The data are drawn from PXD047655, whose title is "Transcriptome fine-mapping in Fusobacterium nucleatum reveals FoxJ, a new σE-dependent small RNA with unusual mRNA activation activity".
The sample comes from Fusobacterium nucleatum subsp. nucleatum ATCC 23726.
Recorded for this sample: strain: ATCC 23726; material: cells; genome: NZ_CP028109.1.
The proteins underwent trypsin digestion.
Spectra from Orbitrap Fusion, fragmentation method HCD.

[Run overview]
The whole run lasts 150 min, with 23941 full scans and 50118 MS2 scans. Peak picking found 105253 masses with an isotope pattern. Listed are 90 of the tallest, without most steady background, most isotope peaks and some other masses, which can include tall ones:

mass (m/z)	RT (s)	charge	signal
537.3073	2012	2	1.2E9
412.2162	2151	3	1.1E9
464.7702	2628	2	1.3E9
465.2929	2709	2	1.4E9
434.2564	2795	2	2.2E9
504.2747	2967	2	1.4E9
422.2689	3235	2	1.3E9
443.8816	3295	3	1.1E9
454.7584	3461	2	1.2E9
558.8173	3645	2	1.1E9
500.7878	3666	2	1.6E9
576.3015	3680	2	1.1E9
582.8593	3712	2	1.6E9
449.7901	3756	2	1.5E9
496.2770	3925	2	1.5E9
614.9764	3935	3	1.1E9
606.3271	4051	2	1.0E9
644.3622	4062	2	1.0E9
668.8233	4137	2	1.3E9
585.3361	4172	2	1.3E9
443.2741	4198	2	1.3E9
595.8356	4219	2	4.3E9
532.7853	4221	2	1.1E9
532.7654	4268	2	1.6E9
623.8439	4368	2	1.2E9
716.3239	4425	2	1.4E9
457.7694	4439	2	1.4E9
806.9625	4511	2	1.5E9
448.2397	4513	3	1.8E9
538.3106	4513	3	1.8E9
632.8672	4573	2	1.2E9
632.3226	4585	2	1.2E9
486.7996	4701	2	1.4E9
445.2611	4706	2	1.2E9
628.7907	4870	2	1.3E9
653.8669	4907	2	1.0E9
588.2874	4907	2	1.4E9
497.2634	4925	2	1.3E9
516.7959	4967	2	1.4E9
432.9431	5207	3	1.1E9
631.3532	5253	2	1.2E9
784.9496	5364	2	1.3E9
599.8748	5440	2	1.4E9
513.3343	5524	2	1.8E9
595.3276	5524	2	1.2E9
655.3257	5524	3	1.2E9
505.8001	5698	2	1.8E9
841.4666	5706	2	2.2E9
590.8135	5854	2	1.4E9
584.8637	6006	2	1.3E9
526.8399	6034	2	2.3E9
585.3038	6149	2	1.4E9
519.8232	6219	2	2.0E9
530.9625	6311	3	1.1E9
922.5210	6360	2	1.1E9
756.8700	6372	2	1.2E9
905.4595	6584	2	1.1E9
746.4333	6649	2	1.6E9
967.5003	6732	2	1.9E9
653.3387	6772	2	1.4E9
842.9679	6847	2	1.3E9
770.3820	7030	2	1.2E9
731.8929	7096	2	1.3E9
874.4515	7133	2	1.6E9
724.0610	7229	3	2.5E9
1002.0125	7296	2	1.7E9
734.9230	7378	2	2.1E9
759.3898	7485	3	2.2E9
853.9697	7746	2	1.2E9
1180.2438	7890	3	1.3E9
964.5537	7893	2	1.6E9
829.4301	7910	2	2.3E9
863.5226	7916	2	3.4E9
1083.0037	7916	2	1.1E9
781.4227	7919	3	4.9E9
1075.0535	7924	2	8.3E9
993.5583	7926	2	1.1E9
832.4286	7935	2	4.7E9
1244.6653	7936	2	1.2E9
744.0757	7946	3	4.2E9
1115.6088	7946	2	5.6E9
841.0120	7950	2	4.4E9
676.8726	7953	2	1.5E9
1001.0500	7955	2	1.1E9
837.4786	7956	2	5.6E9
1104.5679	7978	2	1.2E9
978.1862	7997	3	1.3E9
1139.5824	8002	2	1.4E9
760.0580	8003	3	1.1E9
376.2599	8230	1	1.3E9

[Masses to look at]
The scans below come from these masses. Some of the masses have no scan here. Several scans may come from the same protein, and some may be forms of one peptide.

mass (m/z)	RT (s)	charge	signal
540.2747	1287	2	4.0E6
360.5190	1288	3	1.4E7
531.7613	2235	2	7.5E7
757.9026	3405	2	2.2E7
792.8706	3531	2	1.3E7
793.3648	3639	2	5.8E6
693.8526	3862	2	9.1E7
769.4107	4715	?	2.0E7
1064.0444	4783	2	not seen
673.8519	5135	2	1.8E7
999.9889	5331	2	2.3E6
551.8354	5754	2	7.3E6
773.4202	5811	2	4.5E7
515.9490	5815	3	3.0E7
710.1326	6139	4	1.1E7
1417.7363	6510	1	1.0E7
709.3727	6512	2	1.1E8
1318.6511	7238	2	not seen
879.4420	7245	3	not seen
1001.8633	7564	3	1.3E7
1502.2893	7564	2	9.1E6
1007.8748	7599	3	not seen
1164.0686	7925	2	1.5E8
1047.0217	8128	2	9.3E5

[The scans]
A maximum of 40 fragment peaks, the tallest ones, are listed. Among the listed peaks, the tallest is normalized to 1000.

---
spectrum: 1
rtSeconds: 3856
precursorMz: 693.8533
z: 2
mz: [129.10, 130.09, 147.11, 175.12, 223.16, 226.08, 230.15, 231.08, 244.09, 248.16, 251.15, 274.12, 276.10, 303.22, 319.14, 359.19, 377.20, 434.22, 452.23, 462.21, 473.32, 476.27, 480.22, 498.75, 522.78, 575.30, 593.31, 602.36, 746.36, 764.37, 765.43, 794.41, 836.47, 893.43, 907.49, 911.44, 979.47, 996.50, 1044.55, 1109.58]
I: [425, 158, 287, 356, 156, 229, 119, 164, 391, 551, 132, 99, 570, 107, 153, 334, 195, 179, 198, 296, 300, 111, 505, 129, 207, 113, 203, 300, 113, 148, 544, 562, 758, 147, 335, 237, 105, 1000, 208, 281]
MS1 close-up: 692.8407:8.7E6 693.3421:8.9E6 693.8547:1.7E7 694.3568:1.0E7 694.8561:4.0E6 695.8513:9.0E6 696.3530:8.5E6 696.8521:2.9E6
Top candidate: ENVHIGNFVETK
ID confidence: secure
Peak assignments: 129.10: y1-H2O, 130.09: y1-NH3, 147.11: y1, 223.16: internal HI-CO, 226.08: b2-H2O, 230.15: y2-H2O, 244.09: b2, 248.16: y2, 251.15: internal HI, 319.14: internal GNF, 359.19: y3-H2O, 377.20: y3, 452.23: a4, 462.21: b4-H2O, 476.27: y4, 480.22: b4, 522.78: y9^2, 575.30: b5-H2O, 593.31: b5, 746.36: b7-H2O, 764.37: b7, 794.41: y7, 893.43: b8-H2O, 907.49: y8, 911.44: b8, 1044.55: y9

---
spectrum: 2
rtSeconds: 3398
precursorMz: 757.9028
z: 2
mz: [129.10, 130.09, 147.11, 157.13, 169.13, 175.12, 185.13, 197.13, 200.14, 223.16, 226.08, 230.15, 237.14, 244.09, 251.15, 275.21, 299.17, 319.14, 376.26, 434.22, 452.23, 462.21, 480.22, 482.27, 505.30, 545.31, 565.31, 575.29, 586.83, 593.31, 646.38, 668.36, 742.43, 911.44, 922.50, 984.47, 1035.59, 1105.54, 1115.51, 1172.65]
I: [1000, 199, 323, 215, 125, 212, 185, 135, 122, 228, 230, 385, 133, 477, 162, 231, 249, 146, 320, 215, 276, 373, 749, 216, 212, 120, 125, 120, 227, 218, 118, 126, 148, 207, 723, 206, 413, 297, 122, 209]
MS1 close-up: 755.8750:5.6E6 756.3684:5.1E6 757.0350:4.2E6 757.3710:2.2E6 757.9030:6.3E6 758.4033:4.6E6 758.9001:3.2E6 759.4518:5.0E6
Against scan 1, the neutral mass is about 128.10 Da heavier. The peaks in common include that scan's b2, b4, b5, b8 and y1. Shifted by that mass: scan 1's y2 to 376.26 (y3 here), y3 to 505.30 (y4 here), y7 to 922.50 (y8 here), y8 to 1035.59 (y9 here), y9 to 1172.65 (y10 here).
Top candidate: ENVHIGNFVETKK
ID confidence: secure
Peak assignments: 129.10: y1-H2O, 130.09: y1-NH3, 147.11: y1, 223.16: internal HI-CO, 226.08: b2-H2O, 230.15: internal TK, 237.14: internal VH, 244.09: b2, 251.15: internal HI, 275.21: y2, 319.14: internal GNF, 376.26: y3, 452.23: a4, 462.21: b4-H2O, 480.22: b4, 505.30: y4, 565.31: a5, 575.29: b5-H2O, 586.83: y10^2, 593.31: b5, 911.44: b8, 922.50: y8, 1035.59: y9, 1172.65: y10

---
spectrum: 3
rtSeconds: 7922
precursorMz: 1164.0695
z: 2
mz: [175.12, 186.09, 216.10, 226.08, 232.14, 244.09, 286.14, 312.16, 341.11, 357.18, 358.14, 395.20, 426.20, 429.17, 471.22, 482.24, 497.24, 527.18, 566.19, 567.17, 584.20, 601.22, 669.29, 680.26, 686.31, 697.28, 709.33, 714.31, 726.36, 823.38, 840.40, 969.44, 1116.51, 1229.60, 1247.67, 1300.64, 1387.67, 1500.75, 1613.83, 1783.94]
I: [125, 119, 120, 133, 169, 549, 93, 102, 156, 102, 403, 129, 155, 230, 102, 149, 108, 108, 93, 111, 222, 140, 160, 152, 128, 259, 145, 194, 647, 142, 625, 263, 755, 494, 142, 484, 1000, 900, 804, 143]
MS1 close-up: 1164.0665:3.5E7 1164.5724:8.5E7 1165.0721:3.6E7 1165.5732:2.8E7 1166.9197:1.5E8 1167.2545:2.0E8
Top candidate: NENADGIILSAIFENPFSYGR
ID confidence: secure
Peak assignments: 175.12: y1, 186.09: internal NA, 216.10: a2, 226.08: b2-H2O, 232.14: y2, 244.09: b2, 286.14: internal DGI, 341.11: b3-NH3, 357.18: internal ADGI, 358.14: b3, 395.20: y3, 429.17: b4, 482.24: y4, 527.18: b5-NH3, 584.20: b6-NH3, 601.22: b6, 686.31: a7, 697.28: b7-NH3, 709.33: y6-NH3, 714.31: b7, 726.36: y6, 823.38: y7-NH3, 840.40: y7, 969.44: y8, 1116.51: y9, 1229.60: y10, 1300.64: y11, 1387.67: y12, 1500.75: y13, 1613.83: y14, 1783.94: y16

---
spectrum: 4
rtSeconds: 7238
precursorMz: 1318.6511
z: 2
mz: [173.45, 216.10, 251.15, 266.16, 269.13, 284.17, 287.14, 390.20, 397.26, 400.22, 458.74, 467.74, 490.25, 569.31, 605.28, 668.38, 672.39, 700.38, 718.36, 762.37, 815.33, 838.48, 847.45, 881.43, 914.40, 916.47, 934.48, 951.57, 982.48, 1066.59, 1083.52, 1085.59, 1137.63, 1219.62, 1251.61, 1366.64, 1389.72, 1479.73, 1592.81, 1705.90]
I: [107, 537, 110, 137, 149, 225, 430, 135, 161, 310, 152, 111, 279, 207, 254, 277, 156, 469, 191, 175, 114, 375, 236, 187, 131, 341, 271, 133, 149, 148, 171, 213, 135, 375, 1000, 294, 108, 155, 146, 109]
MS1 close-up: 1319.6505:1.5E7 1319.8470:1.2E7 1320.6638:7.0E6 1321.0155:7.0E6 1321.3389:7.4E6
Top candidate: NTALMEDGVILIDPATTYIDDEVK
ID confidence: secure
Peak assignments: 216.10: b2, 269.13: b3-H2O, 287.14: b3, 400.22: b4, 605.28: y5, 718.36: y6, 815.33: b8-NH3, 881.43: y7, 914.40: b9-NH3, 982.48: y8, 1083.52: y9, 1251.61: y11, 1366.64: y12, 1479.73: y13, 1592.81: y14, 1705.90: y15

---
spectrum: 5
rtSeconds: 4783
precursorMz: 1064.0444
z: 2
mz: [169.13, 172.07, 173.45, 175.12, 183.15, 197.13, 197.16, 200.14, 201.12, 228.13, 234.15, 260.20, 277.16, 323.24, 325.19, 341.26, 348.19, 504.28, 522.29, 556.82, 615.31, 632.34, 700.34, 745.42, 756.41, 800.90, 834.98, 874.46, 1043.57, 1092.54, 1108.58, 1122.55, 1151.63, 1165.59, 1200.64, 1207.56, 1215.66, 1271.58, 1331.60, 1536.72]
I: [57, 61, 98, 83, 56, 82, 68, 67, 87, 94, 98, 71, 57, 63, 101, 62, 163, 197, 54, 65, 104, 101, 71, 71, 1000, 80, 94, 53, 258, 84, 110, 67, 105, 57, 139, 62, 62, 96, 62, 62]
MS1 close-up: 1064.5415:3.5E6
Top candidate: KVISYSLEDSMEIQGVNSK
ID confidence: probable
Peak assignments: 234.15: y2, 323.24: b3-H2O, 341.26: b3, 348.19: y3, 504.28: y5, 615.31: y6-NH3, 632.34: y6, 745.42: y7, 874.46: y8, 1092.54: y10, 1207.56: y11, 1536.72: y14

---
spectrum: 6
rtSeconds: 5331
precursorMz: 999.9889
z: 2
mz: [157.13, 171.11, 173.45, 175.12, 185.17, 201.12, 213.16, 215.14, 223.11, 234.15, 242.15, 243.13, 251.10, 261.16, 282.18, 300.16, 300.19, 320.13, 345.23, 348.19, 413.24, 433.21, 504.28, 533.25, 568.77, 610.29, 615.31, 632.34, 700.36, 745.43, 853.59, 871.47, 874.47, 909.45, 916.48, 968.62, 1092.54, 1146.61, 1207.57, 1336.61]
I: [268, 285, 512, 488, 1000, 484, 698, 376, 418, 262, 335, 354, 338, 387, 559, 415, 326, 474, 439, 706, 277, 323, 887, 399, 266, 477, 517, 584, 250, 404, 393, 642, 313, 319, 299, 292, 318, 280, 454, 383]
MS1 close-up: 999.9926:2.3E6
Compared with scan 5, the neutral mass is about 128.11 Da lighter. The peaks in common include that scan's y2, y3, y5, y6, y7, y8, y10 and y11.
Top candidate: VISYSLEDSMEIQGVNSK
ID confidence: secure
Peak assignments: 185.17: a2, 201.12: internal IS, 213.16: b2, 215.14: internal LE-CO, 223.11: internal SY-CO, 234.15: y2, 242.15: internal IQ, 243.13: internal LE, 251.10: internal SY, 282.18: b3-H2O, 300.19: b3, 348.19: y3, 504.28: y5, 615.31: y6-NH3, 632.34: y6, 745.43: y7, 874.47: y8, 1092.54: y10, 1207.57: y11, 1336.61: y12

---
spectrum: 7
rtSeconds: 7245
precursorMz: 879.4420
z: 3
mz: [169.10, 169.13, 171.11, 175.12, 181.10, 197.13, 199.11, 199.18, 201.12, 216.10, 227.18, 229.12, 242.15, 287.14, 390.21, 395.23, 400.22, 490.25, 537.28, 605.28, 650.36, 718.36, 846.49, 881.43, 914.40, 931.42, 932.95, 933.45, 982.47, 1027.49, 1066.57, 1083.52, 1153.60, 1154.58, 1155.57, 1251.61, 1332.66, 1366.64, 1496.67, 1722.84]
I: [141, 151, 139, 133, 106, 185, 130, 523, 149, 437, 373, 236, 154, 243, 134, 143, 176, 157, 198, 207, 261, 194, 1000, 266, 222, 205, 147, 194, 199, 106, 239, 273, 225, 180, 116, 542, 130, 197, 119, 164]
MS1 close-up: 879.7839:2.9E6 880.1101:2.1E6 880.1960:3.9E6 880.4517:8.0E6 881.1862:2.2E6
Same neutral mass as scan 4, at another charge and at about the same time. Shared peaks include that scan's b4, y5, y6, y7, y8, y9, y11 and y12.
Top candidate: NTALMEDGVILIDPATTYIDDEVK
ID confidence: secure
Peak assignments: 216.10: b2, 287.14: b3, 400.22: b4, 490.25: y4, 605.28: y5, 718.36: y6, 881.43: y7, 914.40: b9-NH3, 931.42: b9, 982.47: y8, 1027.49: b10-NH3, 1083.52: y9, 1251.61: y11, 1366.64: y12

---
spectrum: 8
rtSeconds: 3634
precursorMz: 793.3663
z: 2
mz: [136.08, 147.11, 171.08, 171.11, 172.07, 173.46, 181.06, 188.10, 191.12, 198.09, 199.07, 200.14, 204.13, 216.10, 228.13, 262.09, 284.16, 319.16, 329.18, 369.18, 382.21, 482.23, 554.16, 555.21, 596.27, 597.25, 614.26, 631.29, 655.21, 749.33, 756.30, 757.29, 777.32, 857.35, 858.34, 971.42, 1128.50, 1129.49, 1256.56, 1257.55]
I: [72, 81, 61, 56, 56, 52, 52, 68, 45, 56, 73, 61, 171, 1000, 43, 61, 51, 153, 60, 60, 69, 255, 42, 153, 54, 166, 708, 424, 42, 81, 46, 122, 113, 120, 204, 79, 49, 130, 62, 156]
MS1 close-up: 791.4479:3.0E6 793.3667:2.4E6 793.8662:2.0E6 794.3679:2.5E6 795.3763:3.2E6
Top candidate: TNIGAGTITC(+57.02)N(+0.98)YDGK
ID confidence: secure
Peak assignments: 136.08: immonium Y, 147.11: y1, 171.11: internal IG, 188.10: a2, 198.09: b2-H2O, 199.07: b2-NH3, 200.14: internal NI-CO, 204.13: y2, 216.10: b2, 228.13: internal NI, 262.09: internal TC(+57.02), 319.16: y3, 329.18: b3, 369.18: b4-NH3, 482.23: y4, 554.16: internal C(+57.02)N(+0.98)YD, 597.25: y5, 757.29: y6, 858.34: y7, 971.42: y8, 1129.49: y10, 1257.55: y12

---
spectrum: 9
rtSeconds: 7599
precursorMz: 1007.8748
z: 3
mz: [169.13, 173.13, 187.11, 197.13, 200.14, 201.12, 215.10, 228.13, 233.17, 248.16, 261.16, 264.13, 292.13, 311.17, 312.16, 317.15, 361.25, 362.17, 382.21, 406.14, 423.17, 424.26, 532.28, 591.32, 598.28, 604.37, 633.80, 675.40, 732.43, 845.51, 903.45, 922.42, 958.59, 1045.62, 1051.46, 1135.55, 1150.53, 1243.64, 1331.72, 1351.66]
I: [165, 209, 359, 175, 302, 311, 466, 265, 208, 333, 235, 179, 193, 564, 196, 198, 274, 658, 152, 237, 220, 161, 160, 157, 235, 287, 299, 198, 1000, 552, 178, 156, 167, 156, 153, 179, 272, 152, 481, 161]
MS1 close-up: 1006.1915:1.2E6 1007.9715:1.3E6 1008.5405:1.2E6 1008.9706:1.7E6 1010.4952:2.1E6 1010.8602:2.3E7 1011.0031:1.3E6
Top candidate: DVFIGSDTM(+15.99)LVAPVNIGDNSLIGAGSVITK at M+2
ID confidence: probable
Other candidates: DVFIGSDTM(+15.99)LVAPVN(+0.98)IGDNSLIGAGSVITK at M+1 (outside chance)
Peak assignments (top candidate): 169.13: internal PV-CO, 173.13: internal SL-CO, 187.11: a2, 197.13: internal PV, 200.14: internal NI-CO, 201.12: internal SL, 215.10: b2, 228.13: internal NI, 248.16: y2, 311.17: internal PVN, 361.25: y3, 362.17: b3, 382.21: internal APVN, 424.26: internal PVNI, 532.28: b5, 604.37: y6, 675.40: y7, 732.43: y8, 845.51: y9, 958.59: y10, 1045.62: y11, 1331.72: y14

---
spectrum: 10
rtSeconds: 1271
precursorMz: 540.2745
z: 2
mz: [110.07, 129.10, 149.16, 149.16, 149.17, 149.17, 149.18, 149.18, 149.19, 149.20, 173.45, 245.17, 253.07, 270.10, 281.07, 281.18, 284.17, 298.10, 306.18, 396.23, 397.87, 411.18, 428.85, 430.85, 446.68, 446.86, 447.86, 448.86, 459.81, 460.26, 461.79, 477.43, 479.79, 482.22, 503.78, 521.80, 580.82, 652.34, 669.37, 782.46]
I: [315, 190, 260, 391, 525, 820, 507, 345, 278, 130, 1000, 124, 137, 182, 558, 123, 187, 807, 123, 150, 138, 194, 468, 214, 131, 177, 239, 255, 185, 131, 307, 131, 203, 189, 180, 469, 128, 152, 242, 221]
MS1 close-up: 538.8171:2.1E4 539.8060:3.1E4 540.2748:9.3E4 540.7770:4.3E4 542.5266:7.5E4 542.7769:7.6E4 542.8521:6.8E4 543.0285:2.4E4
Top candidate: C(+57.02)HIATVNHK
ID confidence: secure
Peak assignments: 110.07: immonium H, 129.10: y1-H2O, 270.10: a2, 284.17: y2, 298.10: b2, 411.18: b3, 460.26: y8^2, 482.22: b4, 652.34: y6-NH3, 669.37: y6, 782.46: y7

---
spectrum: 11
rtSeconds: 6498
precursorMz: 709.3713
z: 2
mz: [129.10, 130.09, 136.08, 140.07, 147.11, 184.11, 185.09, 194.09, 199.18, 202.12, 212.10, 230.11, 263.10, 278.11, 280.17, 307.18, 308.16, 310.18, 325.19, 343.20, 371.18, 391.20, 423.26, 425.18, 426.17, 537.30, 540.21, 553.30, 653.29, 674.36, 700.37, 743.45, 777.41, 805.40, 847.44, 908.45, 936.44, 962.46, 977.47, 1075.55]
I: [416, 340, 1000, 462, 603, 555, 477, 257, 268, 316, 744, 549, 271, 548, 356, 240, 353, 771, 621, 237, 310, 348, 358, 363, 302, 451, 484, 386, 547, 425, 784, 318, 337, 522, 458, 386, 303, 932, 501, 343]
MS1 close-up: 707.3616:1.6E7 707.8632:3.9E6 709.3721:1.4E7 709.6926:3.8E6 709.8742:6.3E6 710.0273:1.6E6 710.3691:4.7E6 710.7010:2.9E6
Top candidate: QTLIDFYNLYK
ID confidence: secure
Peak assignments: 129.10: y1-H2O, 130.09: y1-NH3, 136.08: immonium Y, 147.11: y1, 202.12: a2, 212.10: b2-H2O, 230.11: b2, 263.10: internal DF, 278.11: internal YN, 310.18: y2, 325.19: b3-H2O, 343.20: b3, 391.20: internal YNL, 423.26: y3, 425.18: internal FYN, 426.17: internal DFY, 537.30: y4, 540.21: internal DFYN, 553.30: b5-H2O, 700.37: y5, 847.44: y6, 962.46: y7, 977.47: b8-H2O, 1075.55: y8

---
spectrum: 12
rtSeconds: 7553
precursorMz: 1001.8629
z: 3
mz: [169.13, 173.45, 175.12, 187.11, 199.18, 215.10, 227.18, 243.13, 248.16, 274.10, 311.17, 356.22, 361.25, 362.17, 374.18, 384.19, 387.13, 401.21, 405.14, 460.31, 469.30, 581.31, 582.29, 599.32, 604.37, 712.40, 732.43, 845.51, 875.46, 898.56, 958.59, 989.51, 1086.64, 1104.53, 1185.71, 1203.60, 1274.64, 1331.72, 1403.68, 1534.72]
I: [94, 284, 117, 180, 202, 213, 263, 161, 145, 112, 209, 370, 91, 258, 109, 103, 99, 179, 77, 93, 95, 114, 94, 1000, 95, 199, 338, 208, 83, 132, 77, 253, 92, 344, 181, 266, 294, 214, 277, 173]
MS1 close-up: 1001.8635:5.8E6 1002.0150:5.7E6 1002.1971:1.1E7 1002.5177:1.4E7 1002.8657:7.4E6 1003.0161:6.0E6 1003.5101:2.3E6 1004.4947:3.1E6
Top candidate: DVFIGSDTMLVAPVNIGDNSLIGAGSVITK
ID confidence: probable
Peak assignments: 187.11: a2, 215.10: b2, 248.16: y2, 311.17: internal PVN, 361.25: y3, 362.17: b3, 460.31: y4, 604.37: y6, 732.43: y8, 845.51: y9, 958.59: y10, 1331.72: y14
Likely interfering peptide: ILELMEAVDNYIPTPER (2+), giving 175.12: y1, 227.18: b2, 356.22: b3, 401.21: y3, 469.30: b4, 599.32: y5, 712.40: y6, 875.46: y7, 989.51: y8, 1104.53: y9, 1203.60: y10, 1274.64: y11, 1403.68: y12, 1534.72: y13

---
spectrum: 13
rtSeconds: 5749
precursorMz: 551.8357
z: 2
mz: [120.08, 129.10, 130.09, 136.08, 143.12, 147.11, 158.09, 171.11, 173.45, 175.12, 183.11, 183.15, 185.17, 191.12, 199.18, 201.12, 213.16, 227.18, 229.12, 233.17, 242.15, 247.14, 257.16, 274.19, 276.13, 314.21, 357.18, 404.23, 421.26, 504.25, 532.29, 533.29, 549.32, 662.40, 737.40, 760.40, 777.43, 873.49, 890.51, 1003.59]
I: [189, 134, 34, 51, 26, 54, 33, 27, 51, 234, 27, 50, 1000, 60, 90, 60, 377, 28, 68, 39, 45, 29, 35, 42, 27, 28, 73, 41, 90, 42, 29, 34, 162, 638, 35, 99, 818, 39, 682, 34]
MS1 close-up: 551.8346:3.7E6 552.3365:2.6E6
Top candidate: VIIN(+0.98)LQFVR
ID confidence: secure
Peak assignments: 120.08: immonium F, 158.09: y1-NH3, 175.12: y1, 185.17: a2, 199.18: internal II-CO, 201.12: internal IN(+0.98)-CO, 213.16: b2, 227.18: internal II, 229.12: internal IN(+0.98), 242.15: internal LQ, 247.14: internal FV, 257.16: y2-NH3, 274.19: y2, 276.13: internal QF, 357.18: internal N(+0.98)LQ, 404.23: y3-NH3, 421.26: y3, 504.25: internal N(+0.98)LQF, 532.29: y4-NH3, 549.32: y4, 662.40: y5, 760.40: y6-NH3, 777.43: y6, 873.49: y7-NH3, 890.51: y7, 1003.59: y8

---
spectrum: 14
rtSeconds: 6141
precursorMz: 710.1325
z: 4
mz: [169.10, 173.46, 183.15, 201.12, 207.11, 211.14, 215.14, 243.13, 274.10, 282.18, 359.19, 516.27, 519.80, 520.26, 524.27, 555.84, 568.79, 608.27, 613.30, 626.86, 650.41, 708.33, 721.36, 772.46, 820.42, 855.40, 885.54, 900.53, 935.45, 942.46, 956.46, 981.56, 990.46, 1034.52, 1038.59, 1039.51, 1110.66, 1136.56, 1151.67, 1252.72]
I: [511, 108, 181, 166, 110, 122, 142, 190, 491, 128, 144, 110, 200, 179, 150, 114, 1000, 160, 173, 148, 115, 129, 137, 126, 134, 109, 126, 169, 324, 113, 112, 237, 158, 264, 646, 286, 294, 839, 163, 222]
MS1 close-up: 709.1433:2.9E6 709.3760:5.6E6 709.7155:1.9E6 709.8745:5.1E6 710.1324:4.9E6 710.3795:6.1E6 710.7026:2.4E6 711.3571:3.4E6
Top candidate: IESSVIEESIVENGVTIGPYAHLRPK
ID confidence: probable
Peak assignments: 215.14: a2, 243.13: b2, 516.27: b5, 519.80: y9^2, 626.86: y11^2, 650.41: y5, 956.46: b9-H2O, 981.56: y8, 1038.59: y9, 1151.67: y10, 1252.72: y11
Likely interfering peptide: APIPPTLDFGFDK (2+), giving 169.10: b2, 282.18: b3, 613.30: y5, 942.46: y8, 1039.51: y9, 1136.56: y10

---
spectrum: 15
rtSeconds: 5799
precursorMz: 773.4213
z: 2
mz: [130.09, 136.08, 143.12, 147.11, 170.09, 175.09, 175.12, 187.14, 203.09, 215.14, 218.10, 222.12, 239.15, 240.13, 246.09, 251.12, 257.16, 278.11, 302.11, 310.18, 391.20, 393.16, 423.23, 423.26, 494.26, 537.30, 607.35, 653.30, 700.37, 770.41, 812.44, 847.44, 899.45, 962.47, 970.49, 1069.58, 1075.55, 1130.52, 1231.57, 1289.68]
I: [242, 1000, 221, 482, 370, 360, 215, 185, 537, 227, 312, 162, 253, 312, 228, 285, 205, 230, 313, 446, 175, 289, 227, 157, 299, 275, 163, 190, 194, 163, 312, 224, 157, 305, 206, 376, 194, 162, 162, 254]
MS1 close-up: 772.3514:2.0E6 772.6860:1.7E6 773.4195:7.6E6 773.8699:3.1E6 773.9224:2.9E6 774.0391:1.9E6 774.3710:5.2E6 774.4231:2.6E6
Against scan 11, the neutral mass is about 128.10 Da heavier. The peaks in common include scan 11's y1, y2, y3, y4, y5, y6, y7 and y8.
Top candidate: KQTLIDFYNLYK
ID confidence: secure
Peak assignments: 130.09: y1-NH3, 136.08: immonium Y, 147.11: y1, 187.14: internal TL-CO, 215.14: internal TL, 239.15: b2-H2O, 240.13: b2-NH3, 257.16: b2, 278.11: internal YN, 310.18: y2, 391.20: internal YNL, 423.26: y3, 537.30: y4, 700.37: y5, 847.44: y6, 962.47: y7, 1075.55: y8, 1289.68: y10
Likely interfering peptide: MALTC(+57.02)AEYLAFEK (2+), giving 203.09: b2, 423.23: y3, 494.26: y4, 607.35: y5, 770.41: y6, 899.45: y7, 970.49: y8, 1130.52: y9, 1231.57: y10

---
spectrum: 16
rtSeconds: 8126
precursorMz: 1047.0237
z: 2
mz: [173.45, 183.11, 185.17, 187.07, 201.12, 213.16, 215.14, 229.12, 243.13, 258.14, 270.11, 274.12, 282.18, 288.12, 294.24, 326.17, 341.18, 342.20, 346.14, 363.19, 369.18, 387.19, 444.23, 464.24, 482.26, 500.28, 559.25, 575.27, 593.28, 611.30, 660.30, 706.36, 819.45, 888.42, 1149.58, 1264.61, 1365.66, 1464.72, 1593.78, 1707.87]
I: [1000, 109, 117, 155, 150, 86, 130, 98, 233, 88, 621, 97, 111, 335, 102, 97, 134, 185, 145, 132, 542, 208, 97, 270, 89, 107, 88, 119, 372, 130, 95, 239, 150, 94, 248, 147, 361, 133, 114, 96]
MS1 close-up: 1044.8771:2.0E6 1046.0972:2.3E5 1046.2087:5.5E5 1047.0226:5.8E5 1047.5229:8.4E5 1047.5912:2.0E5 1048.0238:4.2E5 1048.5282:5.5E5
Top candidate: DATVLEVTDGC(+57.02)LLIETSEK
ID confidence: secure
Peak assignments: 183.11: internal TV-H2O, 185.17: internal VL-CO, 187.07: b2, 201.12: internal TV, 213.16: internal VL, 215.14: internal LE-CO, 229.12: internal EV, 243.13: internal LE, 258.14: y2-H2O, 270.11: b3-H2O, 274.12: internal C(+57.02)L, 288.12: b3, 342.20: internal VLE, 363.19: y3, 369.18: b4-H2O, 387.19: b4, 444.23: internal GC(+57.02)LL, 464.24: y4, 482.26: b5-H2O, 500.28: b5, 575.27: y5-H2O, 593.28: y5, 611.30: b6-H2O, 706.36: y6, 819.45: y7, 1149.58: y10, 1264.61: y11, 1365.66: y12, 1464.72: y13, 1593.78: y14

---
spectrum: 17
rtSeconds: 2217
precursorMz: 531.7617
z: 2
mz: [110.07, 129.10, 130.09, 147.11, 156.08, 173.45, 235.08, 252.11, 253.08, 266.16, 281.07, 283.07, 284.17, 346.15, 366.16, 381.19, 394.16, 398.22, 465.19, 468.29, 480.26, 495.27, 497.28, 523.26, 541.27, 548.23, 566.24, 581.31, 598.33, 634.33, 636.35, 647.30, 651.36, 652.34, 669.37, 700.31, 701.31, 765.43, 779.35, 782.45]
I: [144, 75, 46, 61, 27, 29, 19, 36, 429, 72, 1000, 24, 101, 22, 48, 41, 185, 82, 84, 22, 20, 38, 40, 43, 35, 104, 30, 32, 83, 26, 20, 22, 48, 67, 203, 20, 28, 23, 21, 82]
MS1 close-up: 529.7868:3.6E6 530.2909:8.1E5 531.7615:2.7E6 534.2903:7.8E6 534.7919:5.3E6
Against scan 10, the neutral mass is about 17.03 Da lighter. Recurring here: that scan's y2, y6 and y7. Shifted by that mass: that scan's b2 to 281.07, b3 to 394.16, b4 to 465.19.
Top candidate: C(+39.99)HIATVNHK
ID confidence: favoured
Peak assignments: 110.07: immonium H, 129.10: y1-H2O, 130.09: y1-NH3, 147.11: y1, 252.11: internal NH, 253.08: a2, 266.16: y2-H2O, 281.07: b2, 284.17: y2, 366.16: a3, 381.19: y3-NH3, 394.16: b3, 398.22: y3, 465.19: b4, 480.26: y4-NH3, 497.28: y4, 548.23: b5-H2O, 566.24: b5, 581.31: y5-NH3, 598.33: y5, 647.30: b6-H2O, 651.36: y6-H2O, 652.34: y6-NH3, 669.37: y6, 765.43: y7-NH3, 779.35: b7, 782.45: y7

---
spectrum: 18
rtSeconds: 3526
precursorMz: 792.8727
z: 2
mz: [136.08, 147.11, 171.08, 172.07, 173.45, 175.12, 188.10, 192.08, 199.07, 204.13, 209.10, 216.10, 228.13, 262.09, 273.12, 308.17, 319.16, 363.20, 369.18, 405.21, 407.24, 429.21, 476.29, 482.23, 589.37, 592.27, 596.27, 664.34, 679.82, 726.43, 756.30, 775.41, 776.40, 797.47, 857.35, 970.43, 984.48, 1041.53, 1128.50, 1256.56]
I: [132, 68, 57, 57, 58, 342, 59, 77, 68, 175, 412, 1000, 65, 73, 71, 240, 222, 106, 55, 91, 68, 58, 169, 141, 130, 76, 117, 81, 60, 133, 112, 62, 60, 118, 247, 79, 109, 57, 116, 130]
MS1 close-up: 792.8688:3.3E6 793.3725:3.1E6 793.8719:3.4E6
Compared with scan 8, the neutral mass is about 0.99 Da lighter. Shared peaks include that scan's b2, y1, y2, y3 and y4. Moved by the same mass: that scan's y5 to 596.27, y6 to 756.30, y7 to 857.35, y8 to 970.43, y10 to 1128.50.
Top candidate: TNIGAGTITC(+57.02)NYDGK
ID confidence: secure
Peak assignments: 136.08: immonium Y, 147.11: y1, 188.10: a2, 199.07: b2-NH3, 204.13: y2, 216.10: b2, 228.13: internal NI, 262.09: internal TC(+57.02), 319.16: y3, 369.18: b4-NH3, 482.23: y4, 596.27: y5, 756.30: y6, 857.35: y7, 970.43: y8, 1128.50: y10, 1256.56: y12

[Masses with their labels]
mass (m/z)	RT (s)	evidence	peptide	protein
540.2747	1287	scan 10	C(+57.02)HIATVNHK	Uncharacterized protein (D5RBQ6)
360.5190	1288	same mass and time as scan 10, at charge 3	C(+57.02)HIATVNHK	Uncharacterized protein (D5RBQ6)
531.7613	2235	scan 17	C(+39.99)HIATVNHK (uncertain)	Uncharacterized protein (D5RBQ6), if the peptide is right
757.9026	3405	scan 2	ENVHIGNFVETKK	glmU
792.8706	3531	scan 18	TNIGAGTITC(+57.02)NYDGK	glmU
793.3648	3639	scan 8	TNIGAGTITC(+57.02)N(+0.98)YDGK	glmU
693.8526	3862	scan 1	ENVHIGNFVETK	glmU
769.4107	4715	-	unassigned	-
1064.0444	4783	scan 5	KVISYSLEDSMEIQGVNSK	glmU
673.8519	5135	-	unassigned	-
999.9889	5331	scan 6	VISYSLEDSMEIQGVNSK	glmU
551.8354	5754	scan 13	VIIN(+0.98)LQFVR	Uncharacterized protein (D5RBQ6)
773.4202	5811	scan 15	KQTLIDFYNLYK	glmU
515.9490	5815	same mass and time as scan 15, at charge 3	KQTLIDFYNLYK	glmU
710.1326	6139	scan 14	IESSVIEESIVENGVTIGPYAHLRPK	glmU
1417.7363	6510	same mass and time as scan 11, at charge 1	QTLIDFYNLYK	glmU
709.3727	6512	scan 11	QTLIDFYNLYK	glmU
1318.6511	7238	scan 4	NTALMEDGVILIDPATTYIDDEVK	glmU
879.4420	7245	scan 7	NTALMEDGVILIDPATTYIDDEVK	glmU
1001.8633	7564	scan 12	DVFIGSDTMLVAPVNIGDNSLIGAGSVITK	glmU
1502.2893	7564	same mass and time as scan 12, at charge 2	DVFIGSDTMLVAPVNIGDNSLIGAGSVITK	glmU
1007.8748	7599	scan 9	DVFIGSDTM(+15.99)LVAPVNIGDNSLIGAGSVITK at M+2	glmU
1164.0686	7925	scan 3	NENADGIILSAIFENPFSYGR	glmU
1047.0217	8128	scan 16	DATVLEVTDGC(+57.02)LLIETSEK	Uncharacterized protein (D5RBQ6)

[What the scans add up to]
- Scans 1, 2, 3, 4, 5, 6, 7, 8, 9, 11, 12, 14, 15 and 18: 11 peptides of Bifunctional protein GlmU (glmU, Q8RHM3). These scans cover residues 106-138, 207-225, 240-263, 305-330, 335-347, 371-385 and 395-424 of its 446 residues.
- Scans 10, 13 and 16: 3 peptides of Uncharacterized protein (HMPREF0397_0641, D5RBQ6). These scans cover residues 13-21, 24-42 and 45-53 of its 72 residues. Scan 17 may belong here too.